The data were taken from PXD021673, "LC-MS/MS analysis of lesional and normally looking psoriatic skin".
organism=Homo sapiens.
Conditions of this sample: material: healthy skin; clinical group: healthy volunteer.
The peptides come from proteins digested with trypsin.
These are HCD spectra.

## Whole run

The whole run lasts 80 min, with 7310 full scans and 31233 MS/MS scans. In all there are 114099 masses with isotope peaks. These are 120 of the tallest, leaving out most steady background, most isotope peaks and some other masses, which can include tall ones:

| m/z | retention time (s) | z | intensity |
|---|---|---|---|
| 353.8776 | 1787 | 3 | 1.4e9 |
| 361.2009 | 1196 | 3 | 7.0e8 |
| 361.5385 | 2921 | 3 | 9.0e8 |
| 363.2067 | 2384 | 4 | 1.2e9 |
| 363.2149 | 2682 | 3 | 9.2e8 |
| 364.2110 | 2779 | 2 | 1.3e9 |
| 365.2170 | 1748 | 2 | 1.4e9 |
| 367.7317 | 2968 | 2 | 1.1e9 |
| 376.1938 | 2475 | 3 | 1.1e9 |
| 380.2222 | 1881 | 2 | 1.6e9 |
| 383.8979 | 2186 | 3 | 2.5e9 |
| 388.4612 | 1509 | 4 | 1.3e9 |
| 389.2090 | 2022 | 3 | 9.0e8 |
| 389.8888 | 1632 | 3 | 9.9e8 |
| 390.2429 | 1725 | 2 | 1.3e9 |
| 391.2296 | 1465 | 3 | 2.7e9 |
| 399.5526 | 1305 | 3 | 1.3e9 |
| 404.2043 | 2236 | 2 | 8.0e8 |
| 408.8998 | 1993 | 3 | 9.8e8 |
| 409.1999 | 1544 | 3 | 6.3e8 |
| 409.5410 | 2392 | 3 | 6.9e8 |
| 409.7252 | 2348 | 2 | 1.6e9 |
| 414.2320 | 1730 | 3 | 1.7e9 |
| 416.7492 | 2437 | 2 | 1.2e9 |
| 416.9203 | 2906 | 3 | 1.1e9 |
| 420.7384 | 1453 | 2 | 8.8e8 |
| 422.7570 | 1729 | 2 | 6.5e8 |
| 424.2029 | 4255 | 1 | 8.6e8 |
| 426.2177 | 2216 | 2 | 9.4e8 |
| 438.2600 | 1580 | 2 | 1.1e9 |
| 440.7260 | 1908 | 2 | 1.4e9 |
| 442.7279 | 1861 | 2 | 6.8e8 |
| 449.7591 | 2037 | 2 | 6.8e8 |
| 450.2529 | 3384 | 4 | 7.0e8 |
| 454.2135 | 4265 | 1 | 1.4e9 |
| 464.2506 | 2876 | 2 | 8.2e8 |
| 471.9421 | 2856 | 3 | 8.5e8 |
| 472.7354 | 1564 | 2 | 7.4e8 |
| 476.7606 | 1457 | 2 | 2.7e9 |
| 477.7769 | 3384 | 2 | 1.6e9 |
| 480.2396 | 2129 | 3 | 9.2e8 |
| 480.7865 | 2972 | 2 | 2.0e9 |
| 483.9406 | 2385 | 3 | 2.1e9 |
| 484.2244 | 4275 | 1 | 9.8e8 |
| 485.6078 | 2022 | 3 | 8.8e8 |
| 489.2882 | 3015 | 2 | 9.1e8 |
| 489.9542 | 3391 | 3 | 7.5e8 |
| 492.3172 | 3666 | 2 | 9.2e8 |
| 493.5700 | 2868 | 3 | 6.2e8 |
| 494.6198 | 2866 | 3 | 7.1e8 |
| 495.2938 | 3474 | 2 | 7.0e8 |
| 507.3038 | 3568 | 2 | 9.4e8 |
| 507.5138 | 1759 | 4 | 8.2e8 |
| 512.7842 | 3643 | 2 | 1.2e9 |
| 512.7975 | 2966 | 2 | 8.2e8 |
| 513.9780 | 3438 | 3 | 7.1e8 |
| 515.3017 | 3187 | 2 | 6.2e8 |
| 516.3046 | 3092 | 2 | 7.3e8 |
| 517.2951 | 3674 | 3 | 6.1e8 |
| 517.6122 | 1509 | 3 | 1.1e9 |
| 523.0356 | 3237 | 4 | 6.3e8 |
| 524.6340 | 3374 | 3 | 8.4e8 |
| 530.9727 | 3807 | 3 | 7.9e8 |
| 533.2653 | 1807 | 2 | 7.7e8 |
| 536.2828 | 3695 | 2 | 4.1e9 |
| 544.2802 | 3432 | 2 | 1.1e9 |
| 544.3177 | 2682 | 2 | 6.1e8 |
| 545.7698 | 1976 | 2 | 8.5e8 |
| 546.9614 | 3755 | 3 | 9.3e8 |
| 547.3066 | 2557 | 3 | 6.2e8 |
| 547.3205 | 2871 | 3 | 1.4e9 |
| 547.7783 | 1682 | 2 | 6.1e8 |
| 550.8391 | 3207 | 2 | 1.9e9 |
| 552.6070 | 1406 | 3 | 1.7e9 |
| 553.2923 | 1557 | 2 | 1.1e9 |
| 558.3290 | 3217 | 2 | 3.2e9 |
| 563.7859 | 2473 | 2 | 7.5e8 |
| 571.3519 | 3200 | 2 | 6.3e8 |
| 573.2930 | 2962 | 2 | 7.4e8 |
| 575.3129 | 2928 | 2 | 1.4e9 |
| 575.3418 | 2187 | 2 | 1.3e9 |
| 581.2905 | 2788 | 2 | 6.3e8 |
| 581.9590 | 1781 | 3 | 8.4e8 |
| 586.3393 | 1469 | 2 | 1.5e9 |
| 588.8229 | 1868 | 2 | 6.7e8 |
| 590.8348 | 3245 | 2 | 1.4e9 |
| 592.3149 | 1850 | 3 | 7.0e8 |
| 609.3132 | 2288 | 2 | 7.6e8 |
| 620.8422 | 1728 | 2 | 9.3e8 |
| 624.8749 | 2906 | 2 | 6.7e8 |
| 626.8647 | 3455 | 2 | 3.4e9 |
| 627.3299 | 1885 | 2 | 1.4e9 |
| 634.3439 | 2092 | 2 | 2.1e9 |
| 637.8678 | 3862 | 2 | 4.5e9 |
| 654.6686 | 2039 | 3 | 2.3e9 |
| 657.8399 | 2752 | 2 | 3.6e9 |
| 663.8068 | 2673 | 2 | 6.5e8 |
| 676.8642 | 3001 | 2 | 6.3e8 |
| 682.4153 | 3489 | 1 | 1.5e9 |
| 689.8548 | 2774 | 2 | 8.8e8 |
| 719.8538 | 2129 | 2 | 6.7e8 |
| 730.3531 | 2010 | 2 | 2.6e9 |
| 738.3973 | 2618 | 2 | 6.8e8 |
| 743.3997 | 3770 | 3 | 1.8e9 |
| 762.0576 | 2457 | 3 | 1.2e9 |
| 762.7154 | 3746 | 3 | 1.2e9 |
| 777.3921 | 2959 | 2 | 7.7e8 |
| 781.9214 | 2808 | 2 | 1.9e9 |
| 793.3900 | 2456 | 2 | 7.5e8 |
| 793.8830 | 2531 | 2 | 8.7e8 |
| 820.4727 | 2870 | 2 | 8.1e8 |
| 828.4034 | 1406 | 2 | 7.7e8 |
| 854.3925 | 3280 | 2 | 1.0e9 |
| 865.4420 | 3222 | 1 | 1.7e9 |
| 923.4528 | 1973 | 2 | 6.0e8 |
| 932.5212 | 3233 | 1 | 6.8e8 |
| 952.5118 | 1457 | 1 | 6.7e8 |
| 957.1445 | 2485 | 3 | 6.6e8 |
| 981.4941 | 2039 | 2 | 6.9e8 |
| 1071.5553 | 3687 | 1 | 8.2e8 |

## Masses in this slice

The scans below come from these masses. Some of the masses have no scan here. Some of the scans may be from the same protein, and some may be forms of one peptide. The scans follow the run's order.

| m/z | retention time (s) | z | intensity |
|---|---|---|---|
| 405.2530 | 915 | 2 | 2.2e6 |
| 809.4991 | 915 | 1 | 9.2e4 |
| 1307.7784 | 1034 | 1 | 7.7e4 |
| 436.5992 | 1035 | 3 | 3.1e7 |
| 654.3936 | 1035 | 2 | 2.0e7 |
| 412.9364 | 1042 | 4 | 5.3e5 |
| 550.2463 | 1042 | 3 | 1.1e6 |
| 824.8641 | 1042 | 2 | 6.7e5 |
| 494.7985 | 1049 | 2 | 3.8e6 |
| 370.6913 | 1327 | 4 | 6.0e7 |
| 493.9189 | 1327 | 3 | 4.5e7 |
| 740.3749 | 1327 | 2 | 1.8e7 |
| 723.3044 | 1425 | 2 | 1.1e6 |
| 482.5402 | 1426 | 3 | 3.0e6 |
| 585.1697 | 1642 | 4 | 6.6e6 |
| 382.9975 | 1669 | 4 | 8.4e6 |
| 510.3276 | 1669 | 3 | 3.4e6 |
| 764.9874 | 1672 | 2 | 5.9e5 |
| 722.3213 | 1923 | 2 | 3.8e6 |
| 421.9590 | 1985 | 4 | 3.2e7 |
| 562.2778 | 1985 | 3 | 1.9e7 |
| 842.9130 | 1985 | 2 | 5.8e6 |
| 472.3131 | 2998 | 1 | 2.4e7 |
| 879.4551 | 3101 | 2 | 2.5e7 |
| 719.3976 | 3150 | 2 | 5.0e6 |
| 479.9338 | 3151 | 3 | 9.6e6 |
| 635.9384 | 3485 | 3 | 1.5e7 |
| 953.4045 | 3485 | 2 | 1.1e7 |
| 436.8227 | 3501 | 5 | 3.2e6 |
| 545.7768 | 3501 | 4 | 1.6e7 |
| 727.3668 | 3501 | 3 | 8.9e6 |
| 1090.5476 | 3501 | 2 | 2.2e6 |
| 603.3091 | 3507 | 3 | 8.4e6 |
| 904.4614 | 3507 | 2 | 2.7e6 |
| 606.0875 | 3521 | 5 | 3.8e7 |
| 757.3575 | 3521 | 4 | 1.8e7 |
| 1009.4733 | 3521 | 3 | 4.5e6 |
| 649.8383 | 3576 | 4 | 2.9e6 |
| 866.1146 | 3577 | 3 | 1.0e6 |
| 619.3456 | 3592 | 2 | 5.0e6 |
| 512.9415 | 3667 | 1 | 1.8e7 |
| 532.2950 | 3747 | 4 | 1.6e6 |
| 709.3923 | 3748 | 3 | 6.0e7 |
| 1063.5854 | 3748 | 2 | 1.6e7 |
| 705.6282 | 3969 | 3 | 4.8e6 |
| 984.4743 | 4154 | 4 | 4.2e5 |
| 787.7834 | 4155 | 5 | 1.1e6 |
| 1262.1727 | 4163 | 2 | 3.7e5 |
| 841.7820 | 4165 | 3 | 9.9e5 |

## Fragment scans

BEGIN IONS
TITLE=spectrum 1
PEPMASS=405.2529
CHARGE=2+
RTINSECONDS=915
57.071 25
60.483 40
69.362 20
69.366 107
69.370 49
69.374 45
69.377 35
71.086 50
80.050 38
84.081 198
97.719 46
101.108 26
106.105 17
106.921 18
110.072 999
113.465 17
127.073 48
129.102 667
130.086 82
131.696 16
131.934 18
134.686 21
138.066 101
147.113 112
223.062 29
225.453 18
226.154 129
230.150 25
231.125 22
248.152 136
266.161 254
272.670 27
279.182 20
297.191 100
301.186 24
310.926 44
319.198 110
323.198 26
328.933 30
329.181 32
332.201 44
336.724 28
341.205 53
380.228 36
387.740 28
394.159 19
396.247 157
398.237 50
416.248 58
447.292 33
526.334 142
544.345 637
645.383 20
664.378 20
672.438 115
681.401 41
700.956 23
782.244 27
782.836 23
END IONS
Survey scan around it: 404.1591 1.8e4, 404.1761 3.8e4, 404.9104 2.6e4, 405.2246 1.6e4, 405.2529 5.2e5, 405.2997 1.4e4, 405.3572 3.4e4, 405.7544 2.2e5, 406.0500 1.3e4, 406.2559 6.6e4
First choice: HKPKATK (prob. 95%)
Labelled peaks: 147.113: y1, 319.198: y3, 447.292: y4, 544.345: y5, 672.438: y6, 336.724: y6++, 266.161: b2, 332.201: b6++, 129.102: y1-H2O, 130.086: y1-NH3, 230.150: y2-H2O, 301.186: y3-H2O, 526.334: y5-H2O, 248.152: b2-H2O, 272.670: b5-H2O++, 645.383: b6-H2O, 323.198: b6-H2O++, 396.247: prec-H2O++, 226.154: KP internal, 297.191: PKA internal, 398.237: PKAT internal, 84.081: K-NH3 immonium, 101.108: K immonium, 110.072: H immonium

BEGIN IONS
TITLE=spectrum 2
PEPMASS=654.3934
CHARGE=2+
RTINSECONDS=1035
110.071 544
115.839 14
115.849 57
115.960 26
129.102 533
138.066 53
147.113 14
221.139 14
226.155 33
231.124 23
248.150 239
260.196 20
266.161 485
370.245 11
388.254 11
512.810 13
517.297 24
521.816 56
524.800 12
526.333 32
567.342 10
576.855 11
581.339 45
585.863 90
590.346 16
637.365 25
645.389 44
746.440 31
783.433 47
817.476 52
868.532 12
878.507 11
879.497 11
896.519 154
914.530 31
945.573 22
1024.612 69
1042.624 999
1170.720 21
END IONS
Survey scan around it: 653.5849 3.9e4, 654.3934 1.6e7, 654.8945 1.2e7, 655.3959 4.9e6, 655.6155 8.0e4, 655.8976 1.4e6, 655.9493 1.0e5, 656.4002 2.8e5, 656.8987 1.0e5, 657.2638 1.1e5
Relative to scan 1, the neutral mass is about 498.28 Da heavier. The peaks in common include that scan's b2 and y1. Shifted by that mass, divided by the ion's charge: scan 1's b6++ to 581.339 (b10++ here), y3 to 817.476 (y7 here), y4 to 945.573 (y8 here), y5 to 1042.624 (y9 here), y6 to 1170.720 (y10 here).
First choice: HKPKATKEQLK (prob. 99%)
Labelled peaks: 147.113: y1, 260.196: y2, 388.254: y3, 517.297: y4, 645.389: y5, 746.440: y6, 817.476: y7, 945.573: y8, 1042.624: y9, 521.816: y9++, 1170.720: y10, 585.863: y10++, 266.161: b2, 524.800: b9++, 581.339: b10++, 129.102: y1-H2O, 370.245: y3-H2O, 1024.612: y9-H2O, 512.810: y9-H2O++, 576.855: y10-H2O++, 248.150: b2-H2O, 226.155: KP internal, 526.333: PKATK internal, 110.071: H immonium

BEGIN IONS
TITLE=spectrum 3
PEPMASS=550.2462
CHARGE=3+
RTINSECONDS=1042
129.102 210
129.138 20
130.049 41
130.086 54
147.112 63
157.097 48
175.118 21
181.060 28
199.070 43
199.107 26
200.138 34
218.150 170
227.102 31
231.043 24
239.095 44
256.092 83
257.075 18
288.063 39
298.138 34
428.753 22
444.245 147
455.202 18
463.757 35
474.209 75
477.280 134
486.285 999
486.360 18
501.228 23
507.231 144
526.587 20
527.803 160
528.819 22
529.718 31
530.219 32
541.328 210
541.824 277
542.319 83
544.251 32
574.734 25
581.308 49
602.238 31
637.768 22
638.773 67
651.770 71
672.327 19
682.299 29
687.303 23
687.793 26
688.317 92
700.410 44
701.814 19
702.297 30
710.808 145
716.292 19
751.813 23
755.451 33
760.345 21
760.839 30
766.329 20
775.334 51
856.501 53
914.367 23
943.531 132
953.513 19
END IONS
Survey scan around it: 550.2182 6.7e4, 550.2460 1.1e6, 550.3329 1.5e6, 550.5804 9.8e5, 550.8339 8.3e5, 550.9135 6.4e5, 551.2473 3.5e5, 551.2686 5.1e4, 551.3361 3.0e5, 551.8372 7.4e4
First choice: VGSKC(+305.07)C(+57.02)KHPEAK (prob. 85%) / anything else (prob. 15%)
Labelled peaks: 147.112: y1, 218.150: y2, 444.245: y4, 581.308: y5, 775.334: y11++, 157.097: b2, 651.770: b9++, 716.292: b10++, 751.813: b11++, 130.086: y1-NH3, 200.138: y2-H2O, 766.329: y11-H2O++, 129.102: a2, 298.138: PEA internal

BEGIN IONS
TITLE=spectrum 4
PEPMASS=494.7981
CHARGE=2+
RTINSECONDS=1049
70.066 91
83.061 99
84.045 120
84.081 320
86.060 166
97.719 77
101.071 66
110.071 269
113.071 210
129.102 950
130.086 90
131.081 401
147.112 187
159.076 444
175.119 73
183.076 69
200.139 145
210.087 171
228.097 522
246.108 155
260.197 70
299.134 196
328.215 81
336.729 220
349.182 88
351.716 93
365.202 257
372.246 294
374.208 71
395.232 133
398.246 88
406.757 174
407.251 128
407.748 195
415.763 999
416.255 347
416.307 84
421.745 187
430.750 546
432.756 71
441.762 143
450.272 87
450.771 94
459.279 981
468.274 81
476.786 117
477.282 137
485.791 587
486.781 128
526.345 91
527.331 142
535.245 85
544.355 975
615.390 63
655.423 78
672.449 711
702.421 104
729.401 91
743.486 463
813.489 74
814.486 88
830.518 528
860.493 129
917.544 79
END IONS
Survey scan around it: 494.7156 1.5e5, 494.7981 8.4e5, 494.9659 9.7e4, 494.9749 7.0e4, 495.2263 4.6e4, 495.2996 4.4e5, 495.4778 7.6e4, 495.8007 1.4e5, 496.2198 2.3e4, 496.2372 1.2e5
First choice: ASSAKQRLK (prob. 99%)
Labelled peaks: 147.112: y1, 260.197: y2, 544.355: y4, 672.449: y5, 336.729: y5++, 743.486: y6, 372.246: y6++, 830.518: y7, 415.763: y7++, 917.544: y8, 459.279: y8++, 159.076: b2, 246.108: b3, 729.401: b7, 365.202: b7++, 421.745: b8++, 129.102: y1-H2O, 130.086: y1-NH3, 526.345: y4-H2O, 527.331: y4-NH3, 655.423: y5-NH3, 328.215: y5-NH3++, 813.489: y7-NH3, 406.757: y7-H2O++, 407.251: y7-NH3++, 450.272: y8-H2O++, 228.097: b3-H2O, 299.134: b4-H2O, 131.081: a2, 485.791: prec-H2O++, 200.139: AK internal, 84.045: Q-NH3 immonium, 84.081: K-NH3 immonium, 101.071: Q immonium, 450.771: y8-H2O++ M+1

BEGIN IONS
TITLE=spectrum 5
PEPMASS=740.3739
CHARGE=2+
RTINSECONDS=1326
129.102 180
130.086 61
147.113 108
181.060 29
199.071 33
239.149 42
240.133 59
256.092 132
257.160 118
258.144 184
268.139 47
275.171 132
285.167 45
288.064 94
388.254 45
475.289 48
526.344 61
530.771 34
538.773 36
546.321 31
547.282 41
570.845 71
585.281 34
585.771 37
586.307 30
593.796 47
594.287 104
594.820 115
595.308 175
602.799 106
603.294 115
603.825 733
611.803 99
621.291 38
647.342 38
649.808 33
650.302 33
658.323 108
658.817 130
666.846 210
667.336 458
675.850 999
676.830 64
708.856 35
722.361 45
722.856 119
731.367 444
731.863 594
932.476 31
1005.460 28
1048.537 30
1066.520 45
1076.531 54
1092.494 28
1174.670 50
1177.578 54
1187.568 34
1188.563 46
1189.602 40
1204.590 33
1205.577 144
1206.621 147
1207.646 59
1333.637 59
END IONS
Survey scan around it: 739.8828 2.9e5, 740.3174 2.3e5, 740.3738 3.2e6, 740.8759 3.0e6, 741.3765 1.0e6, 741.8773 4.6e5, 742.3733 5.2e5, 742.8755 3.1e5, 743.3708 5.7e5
First choice: QRLKC(+305.07)ASLQK (prob. 90%)
Labelled peaks: 147.113: y1, 275.171: y2, 388.254: y3, 475.289: y4, 546.321: y5, 285.167: b2, 526.344: b4, 1005.460: b6, 1092.494: b7, 1205.577: b8, 603.294: b8++, 1333.637: b9, 129.102: y1-H2O, 130.086: y1-NH3, 257.160: y2-H2O, 258.144: y2-NH3, 1177.578: y8-H2O, 667.336: y9-H2O++, 268.139: b2-NH3, 1187.568: b8-H2O, 1188.563: b8-NH3, 594.287: b8-H2O++, 658.323: b9-H2O++, 731.367: prec-H2O++, 731.863: prec-NH3++

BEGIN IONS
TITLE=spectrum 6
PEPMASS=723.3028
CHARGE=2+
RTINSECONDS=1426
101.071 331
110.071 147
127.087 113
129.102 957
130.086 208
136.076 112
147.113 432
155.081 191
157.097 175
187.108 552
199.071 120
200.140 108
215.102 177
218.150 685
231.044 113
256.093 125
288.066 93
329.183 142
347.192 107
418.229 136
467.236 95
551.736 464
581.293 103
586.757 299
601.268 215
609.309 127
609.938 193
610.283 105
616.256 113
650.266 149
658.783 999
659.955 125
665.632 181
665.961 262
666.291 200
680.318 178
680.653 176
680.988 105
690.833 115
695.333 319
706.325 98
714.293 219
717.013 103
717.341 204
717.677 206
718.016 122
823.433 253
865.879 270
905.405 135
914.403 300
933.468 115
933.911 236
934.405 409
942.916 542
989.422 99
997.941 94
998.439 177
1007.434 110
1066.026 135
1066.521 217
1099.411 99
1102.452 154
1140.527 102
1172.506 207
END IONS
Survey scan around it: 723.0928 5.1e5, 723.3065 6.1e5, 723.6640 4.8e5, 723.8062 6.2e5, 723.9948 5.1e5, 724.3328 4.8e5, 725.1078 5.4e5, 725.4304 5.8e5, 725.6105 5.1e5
First choice: DVC(+305.07)KNYAEAK (prob. 90%)
Labelled peaks: 147.113: y1, 218.150: y2, 347.192: y3, 418.229: y4, 581.293: y5, 695.333: y6, 823.433: y7, 616.256: y8++, 215.102: b2, 1099.411: b7, 129.102: y1-H2O, 130.086: y1-NH3, 200.140: y2-H2O, 329.183: y3-H2O, 187.108: a2, 714.293: prec-H2O++, 136.076: Y immonium

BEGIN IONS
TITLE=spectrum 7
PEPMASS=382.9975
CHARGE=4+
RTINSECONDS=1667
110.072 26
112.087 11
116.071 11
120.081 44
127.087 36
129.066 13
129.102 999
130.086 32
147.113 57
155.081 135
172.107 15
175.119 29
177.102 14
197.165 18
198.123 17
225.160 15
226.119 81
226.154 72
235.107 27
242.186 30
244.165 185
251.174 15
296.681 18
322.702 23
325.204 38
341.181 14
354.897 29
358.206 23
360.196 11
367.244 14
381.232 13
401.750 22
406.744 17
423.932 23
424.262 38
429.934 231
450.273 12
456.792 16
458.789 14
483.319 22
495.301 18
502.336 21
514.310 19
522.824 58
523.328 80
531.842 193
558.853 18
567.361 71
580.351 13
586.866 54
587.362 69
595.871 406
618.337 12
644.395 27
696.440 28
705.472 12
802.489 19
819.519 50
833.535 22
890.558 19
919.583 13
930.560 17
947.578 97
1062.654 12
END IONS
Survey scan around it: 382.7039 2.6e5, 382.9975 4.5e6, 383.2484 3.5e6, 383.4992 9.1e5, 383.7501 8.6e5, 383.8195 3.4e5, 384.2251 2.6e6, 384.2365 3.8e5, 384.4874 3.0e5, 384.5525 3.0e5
First choice: LKPGAPLRPKLNPK (prob. 99%)
Labelled peaks: 147.113: y1, 244.165: y2, 358.206: y3, 696.440: y6, 483.319: y8++, 531.842: y9++, 354.897: y9+++, 567.361: y10++, 595.871: y11++, 644.395: y12++, 429.934: y12+++, 322.702: y12++++, 242.186: b2, 833.535: b8, 129.102: y1-H2O, 130.086: y1-NH3, 226.154: y2-H2O, 341.181: y3-NH3, 523.328: y9-NH3++, 558.853: y10-NH3++, 587.362: y11-NH3++, 225.160: b2-NH3, 450.273: b5-NH3, 456.792: b9-H2O++, 127.087: PG-CO internal, 129.066: GA internal, 155.081: PG internal, 226.119: PGA internal, 367.244: PLR internal, 705.472: PLRPKL internal, 112.087: R-NH3 immonium

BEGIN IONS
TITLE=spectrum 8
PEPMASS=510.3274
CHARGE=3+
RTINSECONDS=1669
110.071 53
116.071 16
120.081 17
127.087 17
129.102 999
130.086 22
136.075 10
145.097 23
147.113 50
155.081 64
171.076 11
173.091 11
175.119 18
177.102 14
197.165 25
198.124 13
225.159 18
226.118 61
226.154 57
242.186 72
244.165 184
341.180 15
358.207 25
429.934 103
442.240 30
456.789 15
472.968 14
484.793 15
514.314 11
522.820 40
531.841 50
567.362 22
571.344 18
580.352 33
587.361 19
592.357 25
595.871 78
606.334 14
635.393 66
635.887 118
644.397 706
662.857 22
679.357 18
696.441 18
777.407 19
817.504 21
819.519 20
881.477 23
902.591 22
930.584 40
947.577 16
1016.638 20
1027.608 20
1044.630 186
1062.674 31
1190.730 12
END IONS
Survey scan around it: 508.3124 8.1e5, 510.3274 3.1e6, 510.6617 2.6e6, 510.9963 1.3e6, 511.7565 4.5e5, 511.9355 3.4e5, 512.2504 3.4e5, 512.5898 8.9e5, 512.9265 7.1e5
Same neutral mass as scan 7, in a different charge state and at about the same time. Shared peaks include scan 7's y2, y3, y6, y9++, y10++, y11++, y12++ and y12+++.
First choice: LKPGAPLRPKLNPK (prob. 99%)
Labelled peaks: 147.113: y1, 244.165: y2, 358.207: y3, 696.441: y6, 1062.674: y9, 531.841: y9++, 567.362: y10++, 1190.730: y11, 595.871: y11++, 644.397: y12++, 429.934: y12+++, 242.186: b2, 930.584: b9, 129.102: y1-H2O, 130.086: y1-NH3, 226.154: y2-H2O, 341.180: y3-NH3, 587.361: y11-NH3++, 635.887: y12-NH3++, 225.159: b2-NH3, 456.789: b9-H2O++, 902.591: a9, 127.087: PG-CO internal, 155.081: PG internal, 226.118: PGA internal, 592.357: PGAPLR internal

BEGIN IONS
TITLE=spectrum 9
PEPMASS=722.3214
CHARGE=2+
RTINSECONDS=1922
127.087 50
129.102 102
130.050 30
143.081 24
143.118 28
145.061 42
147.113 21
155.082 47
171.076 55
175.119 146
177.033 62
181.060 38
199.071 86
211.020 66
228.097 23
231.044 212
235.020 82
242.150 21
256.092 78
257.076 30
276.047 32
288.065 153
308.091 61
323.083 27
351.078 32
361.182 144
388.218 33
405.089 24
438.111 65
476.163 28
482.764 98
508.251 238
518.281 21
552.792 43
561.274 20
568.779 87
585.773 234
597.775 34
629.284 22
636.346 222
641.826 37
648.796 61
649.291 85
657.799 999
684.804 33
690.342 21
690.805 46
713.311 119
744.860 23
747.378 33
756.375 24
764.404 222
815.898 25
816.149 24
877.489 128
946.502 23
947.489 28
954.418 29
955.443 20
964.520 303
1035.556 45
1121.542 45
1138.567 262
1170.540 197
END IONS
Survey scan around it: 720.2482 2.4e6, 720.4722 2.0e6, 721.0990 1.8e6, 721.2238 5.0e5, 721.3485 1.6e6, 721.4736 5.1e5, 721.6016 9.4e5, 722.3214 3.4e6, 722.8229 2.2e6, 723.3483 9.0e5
First choice: C(+305.07)ASLQKFGER (prob. 45%) / C(+305.07)ASIQKFGER (prob. 45%)
Labelled peaks for the first candidate: 175.119: y1, 361.182: y3, 508.251: y4, 636.346: y5, 764.404: y6, 877.489: y7, 964.520: y8, 482.764: y8++, 1035.556: y9, 518.281: y9++, 747.378: y6-NH3, 946.502: y8-H2O, 947.489: y8-NH3, 713.311: prec-H2O++

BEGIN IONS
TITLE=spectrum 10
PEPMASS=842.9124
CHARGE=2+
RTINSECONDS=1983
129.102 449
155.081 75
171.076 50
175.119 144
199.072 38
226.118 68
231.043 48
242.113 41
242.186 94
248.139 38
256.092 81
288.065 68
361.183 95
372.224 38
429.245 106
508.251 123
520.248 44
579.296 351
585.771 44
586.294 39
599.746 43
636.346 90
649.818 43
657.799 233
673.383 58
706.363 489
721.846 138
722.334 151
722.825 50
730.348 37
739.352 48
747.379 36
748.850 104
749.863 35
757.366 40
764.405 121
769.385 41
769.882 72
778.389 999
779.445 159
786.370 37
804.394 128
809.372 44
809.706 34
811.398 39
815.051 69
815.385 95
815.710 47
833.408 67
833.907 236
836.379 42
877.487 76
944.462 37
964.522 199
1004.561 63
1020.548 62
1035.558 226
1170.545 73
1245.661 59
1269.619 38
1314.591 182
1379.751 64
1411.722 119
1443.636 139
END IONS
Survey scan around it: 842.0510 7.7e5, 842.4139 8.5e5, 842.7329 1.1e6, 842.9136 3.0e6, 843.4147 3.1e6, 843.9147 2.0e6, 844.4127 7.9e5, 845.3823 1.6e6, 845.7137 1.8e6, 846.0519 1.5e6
First choice: LKC(+305.07)ASLQKFGER (prob. 90%)
Labelled peaks: 175.119: y1, 361.183: y3, 508.251: y4, 636.346: y5, 764.405: y6, 877.487: y7, 964.522: y8, 1035.558: y9, 1443.636: y10, 786.370: y11++, 242.186: b2, 747.379: y6-NH3, 833.907: prec-H2O++

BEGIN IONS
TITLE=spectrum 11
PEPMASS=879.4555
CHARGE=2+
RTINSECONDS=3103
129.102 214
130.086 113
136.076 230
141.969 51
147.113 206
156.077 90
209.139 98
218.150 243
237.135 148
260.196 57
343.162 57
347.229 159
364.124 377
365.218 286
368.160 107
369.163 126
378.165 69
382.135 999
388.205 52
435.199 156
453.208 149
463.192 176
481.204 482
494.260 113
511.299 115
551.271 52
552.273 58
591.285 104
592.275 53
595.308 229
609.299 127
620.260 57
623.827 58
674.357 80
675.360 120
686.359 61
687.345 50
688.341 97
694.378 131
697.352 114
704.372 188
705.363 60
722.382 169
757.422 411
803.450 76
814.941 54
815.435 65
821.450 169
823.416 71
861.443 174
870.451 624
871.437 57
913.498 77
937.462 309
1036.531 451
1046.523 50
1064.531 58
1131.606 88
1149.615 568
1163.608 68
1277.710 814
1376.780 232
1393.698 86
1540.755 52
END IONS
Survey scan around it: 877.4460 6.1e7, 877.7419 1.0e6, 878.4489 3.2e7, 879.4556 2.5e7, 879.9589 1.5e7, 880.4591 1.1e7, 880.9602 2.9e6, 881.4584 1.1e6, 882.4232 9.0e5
First choice: EDHVKLVNEVTEFAK (prob. 99%)
Labelled peaks: 147.113: y1, 218.150: y2, 365.218: y3, 494.260: y4, 595.308: y5, 694.378: y6, 823.416: y7, 937.462: y8, 1036.531: y9, 1149.615: y10, 1277.710: y11, 1376.780: y12, 757.422: y13++, 814.941: y14++, 382.135: b3, 481.204: b4, 609.299: b5, 722.382: b6, 821.450: b7, 1064.531: b9, 1163.608: b10, 1393.698: b12, 697.352: b12++, 1540.755: b13, 129.102: y1-H2O, 130.086: y1-NH3, 1131.606: y10-H2O, 364.124: b3-H2O, 463.192: b4-H2O, 591.285: b5-H2O, 592.275: b5-NH3, 704.372: b6-H2O, 705.363: b6-NH3, 1046.523: b9-H2O, 623.827: b11-H2O++, 688.341: b12-H2O++, 453.208: a4, 870.451: prec-H2O++, 209.139: HV-CO internal, 237.135: HV internal, 343.162: VNE internal, 378.165: TEF internal, 815.435: y14++ M+1

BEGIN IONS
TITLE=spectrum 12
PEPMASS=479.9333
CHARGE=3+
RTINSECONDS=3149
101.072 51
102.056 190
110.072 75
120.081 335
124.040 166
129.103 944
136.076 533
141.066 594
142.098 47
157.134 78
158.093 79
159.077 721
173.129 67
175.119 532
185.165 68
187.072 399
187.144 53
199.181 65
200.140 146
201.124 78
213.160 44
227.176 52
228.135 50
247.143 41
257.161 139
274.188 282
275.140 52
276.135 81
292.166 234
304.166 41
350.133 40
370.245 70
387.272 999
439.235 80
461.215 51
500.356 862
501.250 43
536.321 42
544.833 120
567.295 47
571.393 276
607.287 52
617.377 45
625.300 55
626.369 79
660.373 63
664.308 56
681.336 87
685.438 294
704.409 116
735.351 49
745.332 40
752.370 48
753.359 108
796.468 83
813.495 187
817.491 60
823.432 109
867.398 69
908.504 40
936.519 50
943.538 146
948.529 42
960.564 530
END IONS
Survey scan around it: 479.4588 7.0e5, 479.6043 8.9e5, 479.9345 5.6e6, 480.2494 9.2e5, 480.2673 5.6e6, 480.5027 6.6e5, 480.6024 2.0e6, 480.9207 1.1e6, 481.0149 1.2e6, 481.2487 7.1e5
First choice: GEYKFQNALLVR (prob. 99%)
Labelled peaks: 175.119: y1, 274.188: y2, 387.272: y3, 500.356: y4, 571.393: y5, 685.438: y6, 813.495: y7, 960.564: y8, 544.833: y9++, 626.369: y10++, 187.072: b2, 350.133: b3, 625.300: b5, 753.359: b6, 867.398: b7, 158.093: y1-NH3, 257.161: y2-NH3, 370.245: y3-NH3, 796.468: y7-NH3, 943.538: y8-NH3, 536.321: y9-NH3++, 607.287: b5-H2O, 735.351: b6-H2O, 159.077: a2, 185.165: LV-CO internal, 199.181: LL-CO internal, 213.160: LV internal, 227.176: LL internal, 276.135: FQ internal, 292.166: YK internal, 439.235: YKF internal, 461.215: FQNA internal, 567.295: YKFQ internal, 101.072: Q immonium, 102.056: E immonium, 120.081: F immonium, 136.076: Y immonium

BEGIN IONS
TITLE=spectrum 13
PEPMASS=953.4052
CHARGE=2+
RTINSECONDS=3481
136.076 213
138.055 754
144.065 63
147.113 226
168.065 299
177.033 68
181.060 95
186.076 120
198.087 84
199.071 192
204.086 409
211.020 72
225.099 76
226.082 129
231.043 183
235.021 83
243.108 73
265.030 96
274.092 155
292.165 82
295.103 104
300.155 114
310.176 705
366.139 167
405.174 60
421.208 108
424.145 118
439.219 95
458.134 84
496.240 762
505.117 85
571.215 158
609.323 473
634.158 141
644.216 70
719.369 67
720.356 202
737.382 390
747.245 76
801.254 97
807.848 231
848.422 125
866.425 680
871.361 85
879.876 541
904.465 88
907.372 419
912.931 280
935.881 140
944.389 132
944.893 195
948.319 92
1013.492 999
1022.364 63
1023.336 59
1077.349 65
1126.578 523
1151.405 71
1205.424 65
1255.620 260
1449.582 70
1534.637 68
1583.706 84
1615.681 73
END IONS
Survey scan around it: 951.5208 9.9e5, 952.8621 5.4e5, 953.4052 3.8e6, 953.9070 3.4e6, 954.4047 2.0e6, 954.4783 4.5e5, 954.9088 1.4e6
First choice: QNC(+305.07)ELFEQLGEYK (prob. 90%)
Labelled peaks: 147.113: y1, 310.176: y2, 439.219: y3, 496.240: y4, 609.323: y5, 737.382: y6, 866.425: y7, 1013.492: y8, 1126.578: y9, 1255.620: y10, 243.108: b2, 292.165: y2-H2O, 421.208: y3-H2O, 719.369: y6-H2O, 720.356: y6-NH3, 225.099: b2-H2O, 226.082: b2-NH3, 634.158: b3-NH3, 1022.364: b6-H2O, 1151.405: b7-H2O, 1449.582: b10-H2O, 944.389: prec-H2O++, 944.893: prec-NH3++, 300.155: LGE internal, 405.174: FEQ internal, 136.076: Y immonium

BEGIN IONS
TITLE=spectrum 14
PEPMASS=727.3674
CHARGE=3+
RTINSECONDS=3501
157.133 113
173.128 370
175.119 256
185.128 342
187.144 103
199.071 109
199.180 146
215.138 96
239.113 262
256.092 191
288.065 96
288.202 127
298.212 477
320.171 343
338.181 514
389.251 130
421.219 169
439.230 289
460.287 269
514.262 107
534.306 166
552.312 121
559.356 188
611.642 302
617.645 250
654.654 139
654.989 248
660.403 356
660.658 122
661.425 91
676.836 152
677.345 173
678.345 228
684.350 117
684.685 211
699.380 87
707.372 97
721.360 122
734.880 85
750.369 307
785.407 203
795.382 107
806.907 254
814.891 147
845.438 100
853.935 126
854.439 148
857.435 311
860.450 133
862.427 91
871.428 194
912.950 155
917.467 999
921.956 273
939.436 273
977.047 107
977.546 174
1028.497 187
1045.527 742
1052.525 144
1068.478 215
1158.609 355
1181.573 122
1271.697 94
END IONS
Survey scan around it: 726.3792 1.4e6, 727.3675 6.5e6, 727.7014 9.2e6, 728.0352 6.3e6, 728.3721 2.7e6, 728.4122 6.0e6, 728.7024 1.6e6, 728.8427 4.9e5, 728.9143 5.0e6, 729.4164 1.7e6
First choice: SLHTLFGDKLC(+305.07)TVATLR (prob. 90%)
Labelled peaks: 175.119: y1, 288.202: y2, 389.251: y3, 460.287: y4, 559.356: y5, 660.403: y6, 1068.478: y7, 1181.573: y8, 814.891: y12++, 921.956: y14++, 660.658: y15+++, 338.181: b3, 439.230: b4, 552.312: b5, 699.380: b6, 871.428: b8, 862.427: y13-H2O++, 912.950: y14-H2O++, 320.171: b3-H2O, 421.219: b4-H2O, 534.306: b5-H2O, 173.128: a2, 721.360: prec-H2O+++

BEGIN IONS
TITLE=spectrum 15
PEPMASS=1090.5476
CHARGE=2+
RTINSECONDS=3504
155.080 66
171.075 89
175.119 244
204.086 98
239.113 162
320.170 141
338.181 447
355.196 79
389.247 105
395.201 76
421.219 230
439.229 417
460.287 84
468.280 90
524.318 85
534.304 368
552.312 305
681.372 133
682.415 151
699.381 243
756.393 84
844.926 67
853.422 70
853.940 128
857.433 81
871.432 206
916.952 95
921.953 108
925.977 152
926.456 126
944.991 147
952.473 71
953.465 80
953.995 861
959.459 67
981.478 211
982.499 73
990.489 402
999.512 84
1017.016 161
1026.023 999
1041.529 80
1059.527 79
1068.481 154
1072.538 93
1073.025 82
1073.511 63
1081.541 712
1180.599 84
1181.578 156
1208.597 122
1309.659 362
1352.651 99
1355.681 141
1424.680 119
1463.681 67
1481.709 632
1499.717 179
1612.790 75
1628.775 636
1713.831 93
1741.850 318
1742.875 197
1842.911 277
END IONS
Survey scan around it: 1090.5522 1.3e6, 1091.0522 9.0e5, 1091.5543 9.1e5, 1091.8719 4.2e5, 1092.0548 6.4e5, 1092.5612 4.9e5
The same neutral mass as scan 14, in a different charge state and at about the same time. The peaks in common include scan 14's b6, b8, y1, y3, y4, y7, y8 and y14++.
First choice: SLHTLFGDKLC(+305.07)TVATLR (prob. 85%) / anything else (prob. 15%)
Labelled peaks: 175.119: y1, 389.247: y3, 460.287: y4, 1068.481: y7, 1181.578: y8, 1309.659: y9, 1424.680: y10, 1481.709: y11, 1628.775: y12, 1741.850: y13, 1842.911: y14, 921.953: y14++, 990.489: y15++, 338.181: b3, 439.229: b4, 552.312: b5, 699.381: b6, 756.393: b7, 871.432: b8, 999.512: b9, 1463.681: y11-H2O, 981.478: y15-H2O++, 320.170: b3-H2O, 421.219: b4-H2O, 534.304: b5-H2O, 681.372: b6-H2O, 853.422: b8-H2O, 982.499: b9-NH3, 524.318: a5, 1081.541: prec-H2O++, 239.113: HT internal

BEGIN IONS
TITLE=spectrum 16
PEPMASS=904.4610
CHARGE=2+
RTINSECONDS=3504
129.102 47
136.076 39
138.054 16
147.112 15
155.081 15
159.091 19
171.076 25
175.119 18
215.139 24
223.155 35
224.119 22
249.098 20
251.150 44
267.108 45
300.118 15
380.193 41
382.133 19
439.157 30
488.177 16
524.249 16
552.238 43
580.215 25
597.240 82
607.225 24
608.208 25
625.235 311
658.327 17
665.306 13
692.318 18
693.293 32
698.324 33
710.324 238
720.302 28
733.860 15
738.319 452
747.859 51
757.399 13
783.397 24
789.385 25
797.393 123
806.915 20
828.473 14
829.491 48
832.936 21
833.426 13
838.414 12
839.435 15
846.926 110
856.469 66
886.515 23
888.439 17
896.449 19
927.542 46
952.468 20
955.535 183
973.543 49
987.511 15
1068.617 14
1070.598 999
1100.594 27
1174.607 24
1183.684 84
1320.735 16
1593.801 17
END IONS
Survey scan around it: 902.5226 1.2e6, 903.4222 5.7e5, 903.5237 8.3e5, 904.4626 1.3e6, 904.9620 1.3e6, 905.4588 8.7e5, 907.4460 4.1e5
First choice: WGDEHIPGSPYRVVVP (prob. 99%)
Labelled peaks: 215.139: y2, 829.491: y7, 973.543: y9, 1070.598: y10, 1183.684: y11, 1320.735: y12, 488.177: b4, 625.235: b5, 738.319: b6, 698.324: b12++, 747.859: b13++, 797.393: b14++, 846.926: b15++, 955.535: y9-H2O, 607.225: b5-H2O, 720.302: b6-H2O, 838.414: b15-NH3++, 597.240: a5, 710.324: a6, 155.081: PG internal, 223.155: HI-CO internal, 249.098: EH-H2O internal, 251.150: HI internal, 267.108: EH internal, 380.193: EHI internal, 382.133: DEH internal, 439.157: GDEH internal, 658.327: PGSPYR internal, 136.076: Y immonium, 159.091: W immonium

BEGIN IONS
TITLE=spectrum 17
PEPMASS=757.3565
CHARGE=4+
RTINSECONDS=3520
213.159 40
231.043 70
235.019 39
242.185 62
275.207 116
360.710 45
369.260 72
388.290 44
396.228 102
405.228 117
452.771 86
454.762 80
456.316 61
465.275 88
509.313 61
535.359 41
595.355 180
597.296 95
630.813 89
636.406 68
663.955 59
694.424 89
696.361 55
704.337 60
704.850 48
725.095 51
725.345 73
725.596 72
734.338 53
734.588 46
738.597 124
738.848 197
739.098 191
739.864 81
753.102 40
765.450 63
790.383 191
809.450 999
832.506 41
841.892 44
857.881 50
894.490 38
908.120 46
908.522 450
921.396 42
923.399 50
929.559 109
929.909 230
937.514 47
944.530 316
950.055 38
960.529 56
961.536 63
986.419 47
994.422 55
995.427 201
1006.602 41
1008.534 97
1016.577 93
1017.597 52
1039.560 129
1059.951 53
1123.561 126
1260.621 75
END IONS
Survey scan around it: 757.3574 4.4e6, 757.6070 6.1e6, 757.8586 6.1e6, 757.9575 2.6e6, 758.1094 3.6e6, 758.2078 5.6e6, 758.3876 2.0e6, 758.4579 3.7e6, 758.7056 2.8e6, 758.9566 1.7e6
First choice: LVRPEVDVMC(+305.07)TAFHDNEETFLKK (prob. 90%)
Labelled peaks: 275.207: y2, 388.290: y3, 535.359: y4, 636.406: y5, 765.450: y6, 894.490: y7, 1008.534: y8, 1123.561: y9, 1260.621: y10, 630.813: y10++, 739.864: y12++, 790.383: y13++, 994.422: y14++, 1059.951: y15++, 213.159: b2, 369.260: b3, 595.355: b5, 694.424: b6, 809.450: b7, 405.228: b7++, 908.522: b8, 454.762: b8++, 1039.560: b9, 753.102: prec-NH3++++, 242.185: LK internal

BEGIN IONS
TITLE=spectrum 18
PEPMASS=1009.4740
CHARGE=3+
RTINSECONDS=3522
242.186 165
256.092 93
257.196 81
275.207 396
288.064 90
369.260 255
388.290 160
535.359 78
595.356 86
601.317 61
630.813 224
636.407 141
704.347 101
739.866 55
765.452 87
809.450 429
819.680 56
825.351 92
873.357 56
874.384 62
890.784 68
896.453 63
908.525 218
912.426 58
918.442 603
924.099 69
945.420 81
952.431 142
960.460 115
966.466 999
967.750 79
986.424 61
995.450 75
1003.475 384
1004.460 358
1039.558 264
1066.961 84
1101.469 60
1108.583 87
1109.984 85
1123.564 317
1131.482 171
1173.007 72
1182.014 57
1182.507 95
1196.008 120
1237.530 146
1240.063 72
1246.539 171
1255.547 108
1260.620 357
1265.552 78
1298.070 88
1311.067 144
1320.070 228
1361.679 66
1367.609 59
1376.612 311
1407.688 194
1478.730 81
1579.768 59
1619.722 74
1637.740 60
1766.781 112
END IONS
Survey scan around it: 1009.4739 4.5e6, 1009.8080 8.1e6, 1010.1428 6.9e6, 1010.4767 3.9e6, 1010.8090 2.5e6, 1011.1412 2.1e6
The same neutral mass as scan 17, in a different charge state and at about the same time. Shared peaks include that scan's y3, y4, y5, y6, y9, y10, y10++ and y12++.
First choice: LVRPEVDVMC(+305.07)TAFHDNEETFLKK (prob. 90%)
Labelled peaks: 275.207: y2, 388.290: y3, 535.359: y4, 636.407: y5, 765.452: y6, 1123.564: y9, 1260.620: y10, 630.813: y10++, 1407.688: y11, 704.347: y11++, 1478.730: y12, 739.866: y12++, 1579.768: y13, 369.260: b3, 595.356: b5, 809.450: b7, 908.525: b8, 1039.558: b9, 1619.722: b12, 1766.781: b13, 952.431: b14++, 1066.961: b16++, 1131.482: b17++, 1196.008: b18++, 1246.539: b19++, 1320.070: b20++, 1376.612: b21++, 257.196: y2-H2O, 1237.530: b19-H2O++, 1311.067: b20-H2O++, 1367.609: b21-H2O++, 1003.475: prec-H2O+++, 242.186: LK internal

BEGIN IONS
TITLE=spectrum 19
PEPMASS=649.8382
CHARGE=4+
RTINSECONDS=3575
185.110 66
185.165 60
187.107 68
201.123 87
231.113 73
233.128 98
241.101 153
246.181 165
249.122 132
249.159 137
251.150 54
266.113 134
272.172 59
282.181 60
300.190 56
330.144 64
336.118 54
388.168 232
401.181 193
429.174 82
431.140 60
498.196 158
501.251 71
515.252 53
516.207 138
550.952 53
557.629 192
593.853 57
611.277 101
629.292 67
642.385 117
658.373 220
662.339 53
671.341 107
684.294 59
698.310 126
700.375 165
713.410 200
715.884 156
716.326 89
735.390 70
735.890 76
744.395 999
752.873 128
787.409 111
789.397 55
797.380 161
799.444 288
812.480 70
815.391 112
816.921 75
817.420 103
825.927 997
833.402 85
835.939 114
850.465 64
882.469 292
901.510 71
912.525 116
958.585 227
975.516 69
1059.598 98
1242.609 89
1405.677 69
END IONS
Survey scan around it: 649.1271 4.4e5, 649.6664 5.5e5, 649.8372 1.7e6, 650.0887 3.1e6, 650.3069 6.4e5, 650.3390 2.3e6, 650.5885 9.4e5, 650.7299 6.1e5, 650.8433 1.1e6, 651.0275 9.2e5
First choice: EGPYSISVLYGDEEVPRSPFKVK (prob. 90%)
Labelled peaks: 246.181: y2, 958.585: y8, 593.853: y10++, 658.373: y11++, 715.884: y12++, 744.395: y13++, 825.927: y14++, 550.952: y14+++, 882.469: y15++, 975.516: y17++, 833.402: b8, 817.420: b22+++, 735.390: y13-H2O++, 735.890: y13-NH3++, 816.921: y14-H2O++, 266.113: b3-H2O, 429.174: b4-H2O, 516.207: b5-H2O, 629.292: b6-H2O, 716.326: b7-H2O, 815.391: b8-H2O, 187.107: SV internal, 201.123: SI internal, 282.181: ISV-H2O internal, 300.190: ISV internal, 336.118: YGD internal, 431.140: GDEE internal, 713.410: PRSPFK internal

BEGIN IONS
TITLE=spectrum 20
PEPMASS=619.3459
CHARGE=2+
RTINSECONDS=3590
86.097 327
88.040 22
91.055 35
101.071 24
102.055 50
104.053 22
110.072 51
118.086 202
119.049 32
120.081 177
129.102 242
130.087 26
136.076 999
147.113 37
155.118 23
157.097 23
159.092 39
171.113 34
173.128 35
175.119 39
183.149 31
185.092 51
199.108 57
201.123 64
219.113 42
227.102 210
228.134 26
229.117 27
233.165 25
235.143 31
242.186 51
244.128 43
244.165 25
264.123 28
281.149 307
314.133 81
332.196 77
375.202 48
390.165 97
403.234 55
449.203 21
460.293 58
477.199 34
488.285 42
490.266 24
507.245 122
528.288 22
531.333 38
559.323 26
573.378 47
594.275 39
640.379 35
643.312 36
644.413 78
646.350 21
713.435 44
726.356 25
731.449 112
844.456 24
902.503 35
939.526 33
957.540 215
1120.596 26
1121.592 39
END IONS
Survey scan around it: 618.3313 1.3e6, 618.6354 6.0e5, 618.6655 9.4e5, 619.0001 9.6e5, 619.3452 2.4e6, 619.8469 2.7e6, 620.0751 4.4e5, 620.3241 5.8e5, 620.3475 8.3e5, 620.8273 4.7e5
First choice: LKAFLASPEYV (prob. 99%)
Labelled peaks: 118.086: y1, 281.149: y2, 507.245: y4, 594.275: y5, 242.186: b2, 460.293: b4, 573.378: b5, 644.413: b6, 731.449: b7, 957.540: b9, 1120.596: b10, 713.435: b7-H2O, 939.526: b9-H2O, 157.097: SP-CO internal, 185.092: SP internal, 199.108: PE-CO internal, 219.113: AF internal, 227.102: PE internal, 314.133: SPE internal, 332.196: AFL internal, 390.165: PEY internal, 403.234: AFLA internal, 477.199: SPEY internal, 86.097: L/I immonium, 102.055: E immonium, 120.081: F immonium, 136.076: Y immonium

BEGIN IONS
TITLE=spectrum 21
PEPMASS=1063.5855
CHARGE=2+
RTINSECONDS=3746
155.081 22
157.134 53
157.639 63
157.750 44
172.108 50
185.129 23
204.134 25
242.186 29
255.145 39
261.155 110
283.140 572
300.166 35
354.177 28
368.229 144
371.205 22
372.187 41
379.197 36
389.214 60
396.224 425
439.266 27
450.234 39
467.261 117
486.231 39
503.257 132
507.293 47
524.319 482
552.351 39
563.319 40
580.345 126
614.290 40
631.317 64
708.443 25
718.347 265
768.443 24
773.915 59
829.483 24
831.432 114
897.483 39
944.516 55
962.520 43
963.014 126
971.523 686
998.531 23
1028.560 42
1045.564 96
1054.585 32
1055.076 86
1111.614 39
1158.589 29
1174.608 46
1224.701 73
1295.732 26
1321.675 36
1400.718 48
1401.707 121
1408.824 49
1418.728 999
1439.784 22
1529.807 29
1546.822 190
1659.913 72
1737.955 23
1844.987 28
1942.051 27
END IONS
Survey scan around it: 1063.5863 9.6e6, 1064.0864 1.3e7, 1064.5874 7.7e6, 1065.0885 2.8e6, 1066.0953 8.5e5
First choice: ALPGQLKPFETLLSQNQGGK (prob. 99%)
Labelled peaks: 204.134: y2, 261.155: y3, 389.214: y4, 503.257: y5, 631.317: y6, 718.347: y7, 831.432: y8, 944.516: y9, 1045.564: y10, 1174.608: y11, 1321.675: y12, 1418.728: y13, 1546.822: y14, 773.915: y14++, 1659.913: y15, 1844.987: y17, 1942.051: y18, 971.523: y18++, 185.129: b2, 467.261: b5, 580.345: b6, 708.443: b7, 1295.732: b12, 1408.824: b13, 1737.955: b16, 371.205: y4-H2O, 372.187: y4-NH3, 486.231: y5-NH3, 614.290: y6-NH3, 1400.718: y13-H2O, 1401.707: y13-NH3, 1529.807: y14-NH3, 962.520: y18-H2O++, 963.014: y18-NH3++, 450.234: b5-NH3, 563.319: b6-NH3, 157.134: a2, 439.266: a5, 552.351: a6, 1054.585: prec-H2O++, 1055.076: prec-NH3++, 155.081: PG internal, 242.186: LK internal, 283.140: PGQ internal, 396.224: LPGQ internal, 524.319: PGQLK internal

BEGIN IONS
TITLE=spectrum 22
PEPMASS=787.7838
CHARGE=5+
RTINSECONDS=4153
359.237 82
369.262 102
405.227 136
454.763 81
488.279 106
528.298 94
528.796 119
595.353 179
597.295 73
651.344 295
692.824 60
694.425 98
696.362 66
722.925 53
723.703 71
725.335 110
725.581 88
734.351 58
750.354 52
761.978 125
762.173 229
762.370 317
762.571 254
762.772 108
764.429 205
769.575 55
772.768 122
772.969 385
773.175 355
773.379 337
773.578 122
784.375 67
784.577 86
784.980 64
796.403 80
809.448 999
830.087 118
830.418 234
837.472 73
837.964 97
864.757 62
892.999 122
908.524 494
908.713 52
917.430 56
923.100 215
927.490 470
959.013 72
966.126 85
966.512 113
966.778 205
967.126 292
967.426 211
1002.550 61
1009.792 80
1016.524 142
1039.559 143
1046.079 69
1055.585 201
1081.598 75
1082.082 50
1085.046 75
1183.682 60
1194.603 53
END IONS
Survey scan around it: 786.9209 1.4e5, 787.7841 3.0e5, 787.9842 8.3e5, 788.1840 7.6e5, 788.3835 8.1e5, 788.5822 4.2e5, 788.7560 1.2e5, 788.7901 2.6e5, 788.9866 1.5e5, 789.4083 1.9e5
Relative to scan 18, the neutral mass is about 908.48 Da heavier. The peaks in common include scan 18's b3, b5, b7, b8 and b9. Shifted by that mass, divided by the ion's charge: that scan's y2 to 1183.682 (y9 here), y10++ to 1085.046 (y17++ here).
First choice: LVRPEVDVMC(+305.07)TAFHDNEETFLKKYLYEIAR (prob. 85%) / anything else (prob. 15%)
Labelled peaks: 359.237: y3, 488.279: y4, 651.344: y5, 764.429: y6, 927.490: y7, 1055.585: y8, 528.298: y8++, 1183.682: y9, 837.472: y13++, 959.013: y15++, 1016.524: y16++, 1085.046: y17++, 723.703: y17+++, 796.403: y19+++, 830.087: y20+++, 966.126: y21+++, 1009.792: y22+++, 369.262: b3, 595.353: b5, 694.425: b6, 809.448: b7, 405.227: b7++, 908.524: b8, 454.763: b8++, 1039.559: b9, 784.375: prec-NH3^5, 528.796: y8++ M+1, 784.577: prec-NH3^5 M+1, 830.418: y20+++ M+1

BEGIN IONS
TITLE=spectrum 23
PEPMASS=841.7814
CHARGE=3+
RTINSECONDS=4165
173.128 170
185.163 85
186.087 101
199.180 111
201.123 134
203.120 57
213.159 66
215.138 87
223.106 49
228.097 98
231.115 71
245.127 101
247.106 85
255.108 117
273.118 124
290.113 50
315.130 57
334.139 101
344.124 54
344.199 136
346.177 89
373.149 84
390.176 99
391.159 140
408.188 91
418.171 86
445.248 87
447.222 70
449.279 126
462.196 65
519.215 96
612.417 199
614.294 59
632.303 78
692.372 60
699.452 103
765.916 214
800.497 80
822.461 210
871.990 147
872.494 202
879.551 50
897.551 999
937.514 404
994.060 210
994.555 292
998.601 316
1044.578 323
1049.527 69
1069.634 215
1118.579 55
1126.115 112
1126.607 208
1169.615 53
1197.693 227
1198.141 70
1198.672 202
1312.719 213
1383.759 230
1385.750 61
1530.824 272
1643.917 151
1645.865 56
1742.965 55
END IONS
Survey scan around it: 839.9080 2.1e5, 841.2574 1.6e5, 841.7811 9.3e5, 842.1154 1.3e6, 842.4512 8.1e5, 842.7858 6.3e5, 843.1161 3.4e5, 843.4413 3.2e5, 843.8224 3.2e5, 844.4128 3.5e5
First choice: GAGSYTIMVLFADQATPTSPIRVK (prob. 99%)
Labelled peaks: 612.417: y5, 699.452: y6, 800.497: y7, 897.551: y8, 449.279: y8++, 998.601: y9, 1069.634: y10, 1197.693: y11, 1312.719: y12, 1383.759: y13, 1530.824: y14, 765.916: y14++, 1643.917: y15, 822.461: y15++, 1742.965: y16, 871.990: y16++, 937.514: y17++, 994.060: y18++, 1044.578: y19++, 1126.115: y20++, 1169.615: y21++, 1198.141: y22++, 186.087: b3, 273.118: b4, 879.551: y8-H2O, 255.108: b4-H2O, 418.171: b5-H2O, 519.215: b6-H2O, 632.303: b7-H2O, 185.163: VL-CO internal, 203.120: MV-CO internal, 213.159: VL internal, 215.138: TI internal, 231.115: MV internal, 315.130: ADQ internal, 334.139: FAD internal, 344.199: IMV internal, 346.177: TIM internal, 445.248: TIMV internal, 447.222: LFAD internal, 462.196: FADQ internal, 872.494: y16++ M+1, 994.555: y18++ M+1, 1126.607: y20++ M+1

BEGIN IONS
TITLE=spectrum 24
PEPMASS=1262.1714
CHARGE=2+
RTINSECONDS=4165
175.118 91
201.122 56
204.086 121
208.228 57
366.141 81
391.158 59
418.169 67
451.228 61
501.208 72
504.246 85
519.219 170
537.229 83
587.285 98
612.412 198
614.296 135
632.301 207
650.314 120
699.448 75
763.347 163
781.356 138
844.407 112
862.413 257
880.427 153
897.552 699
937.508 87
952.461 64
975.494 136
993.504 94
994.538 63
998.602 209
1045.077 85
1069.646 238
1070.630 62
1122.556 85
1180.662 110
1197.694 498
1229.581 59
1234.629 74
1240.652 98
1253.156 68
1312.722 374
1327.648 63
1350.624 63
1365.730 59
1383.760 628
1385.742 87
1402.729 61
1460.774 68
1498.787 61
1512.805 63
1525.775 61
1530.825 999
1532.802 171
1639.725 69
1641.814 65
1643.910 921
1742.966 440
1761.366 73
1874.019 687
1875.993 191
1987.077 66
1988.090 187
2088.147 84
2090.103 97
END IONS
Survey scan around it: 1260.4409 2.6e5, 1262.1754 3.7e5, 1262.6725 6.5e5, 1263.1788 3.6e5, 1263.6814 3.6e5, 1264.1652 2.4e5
Same neutral mass as scan 23, at another charge and at about the same time. Recurring here: that scan's y10, y11, y12, y13, y14, y15, y16 and y17++.
First choice: GAGSYTIMVLFADQATPTSPIRVK (prob. 99%)
Labelled peaks: 612.412: y5, 699.448: y6, 897.552: y8, 998.602: y9, 1069.646: y10, 1197.694: y11, 1312.722: y12, 1383.760: y13, 1530.825: y14, 1643.910: y15, 1742.966: y16, 1874.019: y17, 937.508: y17++, 1987.077: y18, 2088.147: y19, 537.229: b6, 650.314: b7, 781.356: b8, 880.427: b9, 993.504: b10, 1180.662: y11-NH3, 1365.730: y13-H2O, 1512.805: y14-H2O, 418.169: b5-H2O, 519.219: b6-H2O, 632.301: b7-H2O, 763.347: b8-H2O, 862.413: b9-H2O, 975.494: b10-H2O, 1122.556: b11-H2O, 1253.156: prec-H2O++

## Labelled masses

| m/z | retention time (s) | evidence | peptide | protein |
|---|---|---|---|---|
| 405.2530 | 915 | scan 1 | HKPKATK | ALB |
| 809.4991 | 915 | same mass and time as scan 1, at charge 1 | HKPKATK | ALB |
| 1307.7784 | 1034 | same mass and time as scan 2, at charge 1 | HKPKATKEQLK | ALB |
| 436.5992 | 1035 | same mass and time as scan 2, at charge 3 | HKPKATKEQLK | ALB |
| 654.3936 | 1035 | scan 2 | HKPKATKEQLK | ALB |
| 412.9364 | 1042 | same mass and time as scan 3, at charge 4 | VGSKC(+305.07)C(+57.02)KHPEAK | ALB |
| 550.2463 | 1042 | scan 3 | VGSKC(+305.07)C(+57.02)KHPEAK | ALB |
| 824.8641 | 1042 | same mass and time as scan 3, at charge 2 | VGSKC(+305.07)C(+57.02)KHPEAK | ALB |
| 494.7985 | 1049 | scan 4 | ASSAKQRLK | ALB |
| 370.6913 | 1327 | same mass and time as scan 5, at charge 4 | QRLKC(+305.07)ASLQK | ALB |
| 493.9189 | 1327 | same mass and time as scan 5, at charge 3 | QRLKC(+305.07)ASLQK | ALB |
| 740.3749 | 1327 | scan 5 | QRLKC(+305.07)ASLQK | ALB |
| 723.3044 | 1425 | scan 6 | DVC(+305.07)KNYAEAK | ALB |
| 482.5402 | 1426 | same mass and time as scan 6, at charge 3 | DVC(+305.07)KNYAEAK | ALB |
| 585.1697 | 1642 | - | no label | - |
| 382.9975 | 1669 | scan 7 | LKPGAPLRPKLNPK | FLNA |
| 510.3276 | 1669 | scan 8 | LKPGAPLRPKLNPK | FLNA |
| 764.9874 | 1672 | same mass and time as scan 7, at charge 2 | LKPGAPLRPKLNPK | FLNA |
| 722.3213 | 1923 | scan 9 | C(+305.07)ASLQKFGER (I or L uncertain) | ALB |
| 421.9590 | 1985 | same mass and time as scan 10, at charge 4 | LKC(+305.07)ASLQKFGER | ALB |
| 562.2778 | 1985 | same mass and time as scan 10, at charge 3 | LKC(+305.07)ASLQKFGER | ALB |
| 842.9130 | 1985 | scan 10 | LKC(+305.07)ASLQKFGER | ALB |
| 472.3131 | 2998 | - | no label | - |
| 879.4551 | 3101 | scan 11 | EDHVKLVNEVTEFAK | ALB |
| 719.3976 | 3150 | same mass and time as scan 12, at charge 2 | GEYKFQNALLVR | ALB |
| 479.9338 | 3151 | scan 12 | GEYKFQNALLVR | ALB |
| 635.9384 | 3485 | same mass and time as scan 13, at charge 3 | QNC(+305.07)ELFEQLGEYK | ALB |
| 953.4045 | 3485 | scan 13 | QNC(+305.07)ELFEQLGEYK | ALB |
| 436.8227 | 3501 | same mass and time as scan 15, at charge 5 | SLHTLFGDKLC(+305.07)TVATLR | ALB |
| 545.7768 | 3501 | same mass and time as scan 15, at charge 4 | SLHTLFGDKLC(+305.07)TVATLR | ALB |
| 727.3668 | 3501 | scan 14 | SLHTLFGDKLC(+305.07)TVATLR | ALB |
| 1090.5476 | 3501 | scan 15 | SLHTLFGDKLC(+305.07)TVATLR | ALB |
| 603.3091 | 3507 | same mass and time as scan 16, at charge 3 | WGDEHIPGSPYRVVVP | FLNA |
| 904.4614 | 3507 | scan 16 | WGDEHIPGSPYRVVVP | FLNA |
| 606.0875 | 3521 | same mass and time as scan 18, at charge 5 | LVRPEVDVMC(+305.07)TAFHDNEETFLKK | ALB |
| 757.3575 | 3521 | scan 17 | LVRPEVDVMC(+305.07)TAFHDNEETFLKK | ALB |
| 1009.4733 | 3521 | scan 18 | LVRPEVDVMC(+305.07)TAFHDNEETFLKK | ALB |
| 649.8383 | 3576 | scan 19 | EGPYSISVLYGDEEVPRSPFKVK | FLNA |
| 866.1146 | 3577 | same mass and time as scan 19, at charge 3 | EGPYSISVLYGDEEVPRSPFKVK | FLNA |
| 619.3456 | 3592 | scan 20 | LKAFLASPEYV | GSTP1 |
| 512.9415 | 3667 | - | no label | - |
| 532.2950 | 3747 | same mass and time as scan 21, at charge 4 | ALPGQLKPFETLLSQNQGGK | GSTP1 |
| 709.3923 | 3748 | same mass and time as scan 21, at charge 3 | ALPGQLKPFETLLSQNQGGK | GSTP1 |
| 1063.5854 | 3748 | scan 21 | ALPGQLKPFETLLSQNQGGK | GSTP1 |
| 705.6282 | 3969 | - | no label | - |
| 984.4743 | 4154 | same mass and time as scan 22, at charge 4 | LVRPEVDVMC(+305.07)TAFHDNEETFLKKYLYEIAR | ALB |
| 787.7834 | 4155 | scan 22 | LVRPEVDVMC(+305.07)TAFHDNEETFLKKYLYEIAR | ALB |
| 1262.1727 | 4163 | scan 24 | GAGSYTIMVLFADQATPTSPIRVK | FLNA |
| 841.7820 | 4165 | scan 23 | GAGSYTIMVLFADQATPTSPIRVK | FLNA |

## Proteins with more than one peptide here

- Scans 1, 2, 3, 4, 5, 6, 9, 10, 11, 12, 13, 14, 15, 17, 18 and 22: 14 peptides of Albumin (ALB, P02768). These scans cover residues 61-75, 89-105, 139-168, 215-233, 338-347, 414-434, 457-468 and 559-569 of its 609 residues.
- Scans 7, 8, 16, 19, 23 and 24: 4 peptides of Filamin-A (FLNA, P21333). These scans cover residues 269-282, 842-865, 1516-1538 and 2632-2647 of its 2647 residues.
- Scans 20 and 21: 2 peptides of Glutathione S-transferase P (GSTP1, P09211). These scans cover residues 122-141 and 190-200 of its 210 residues.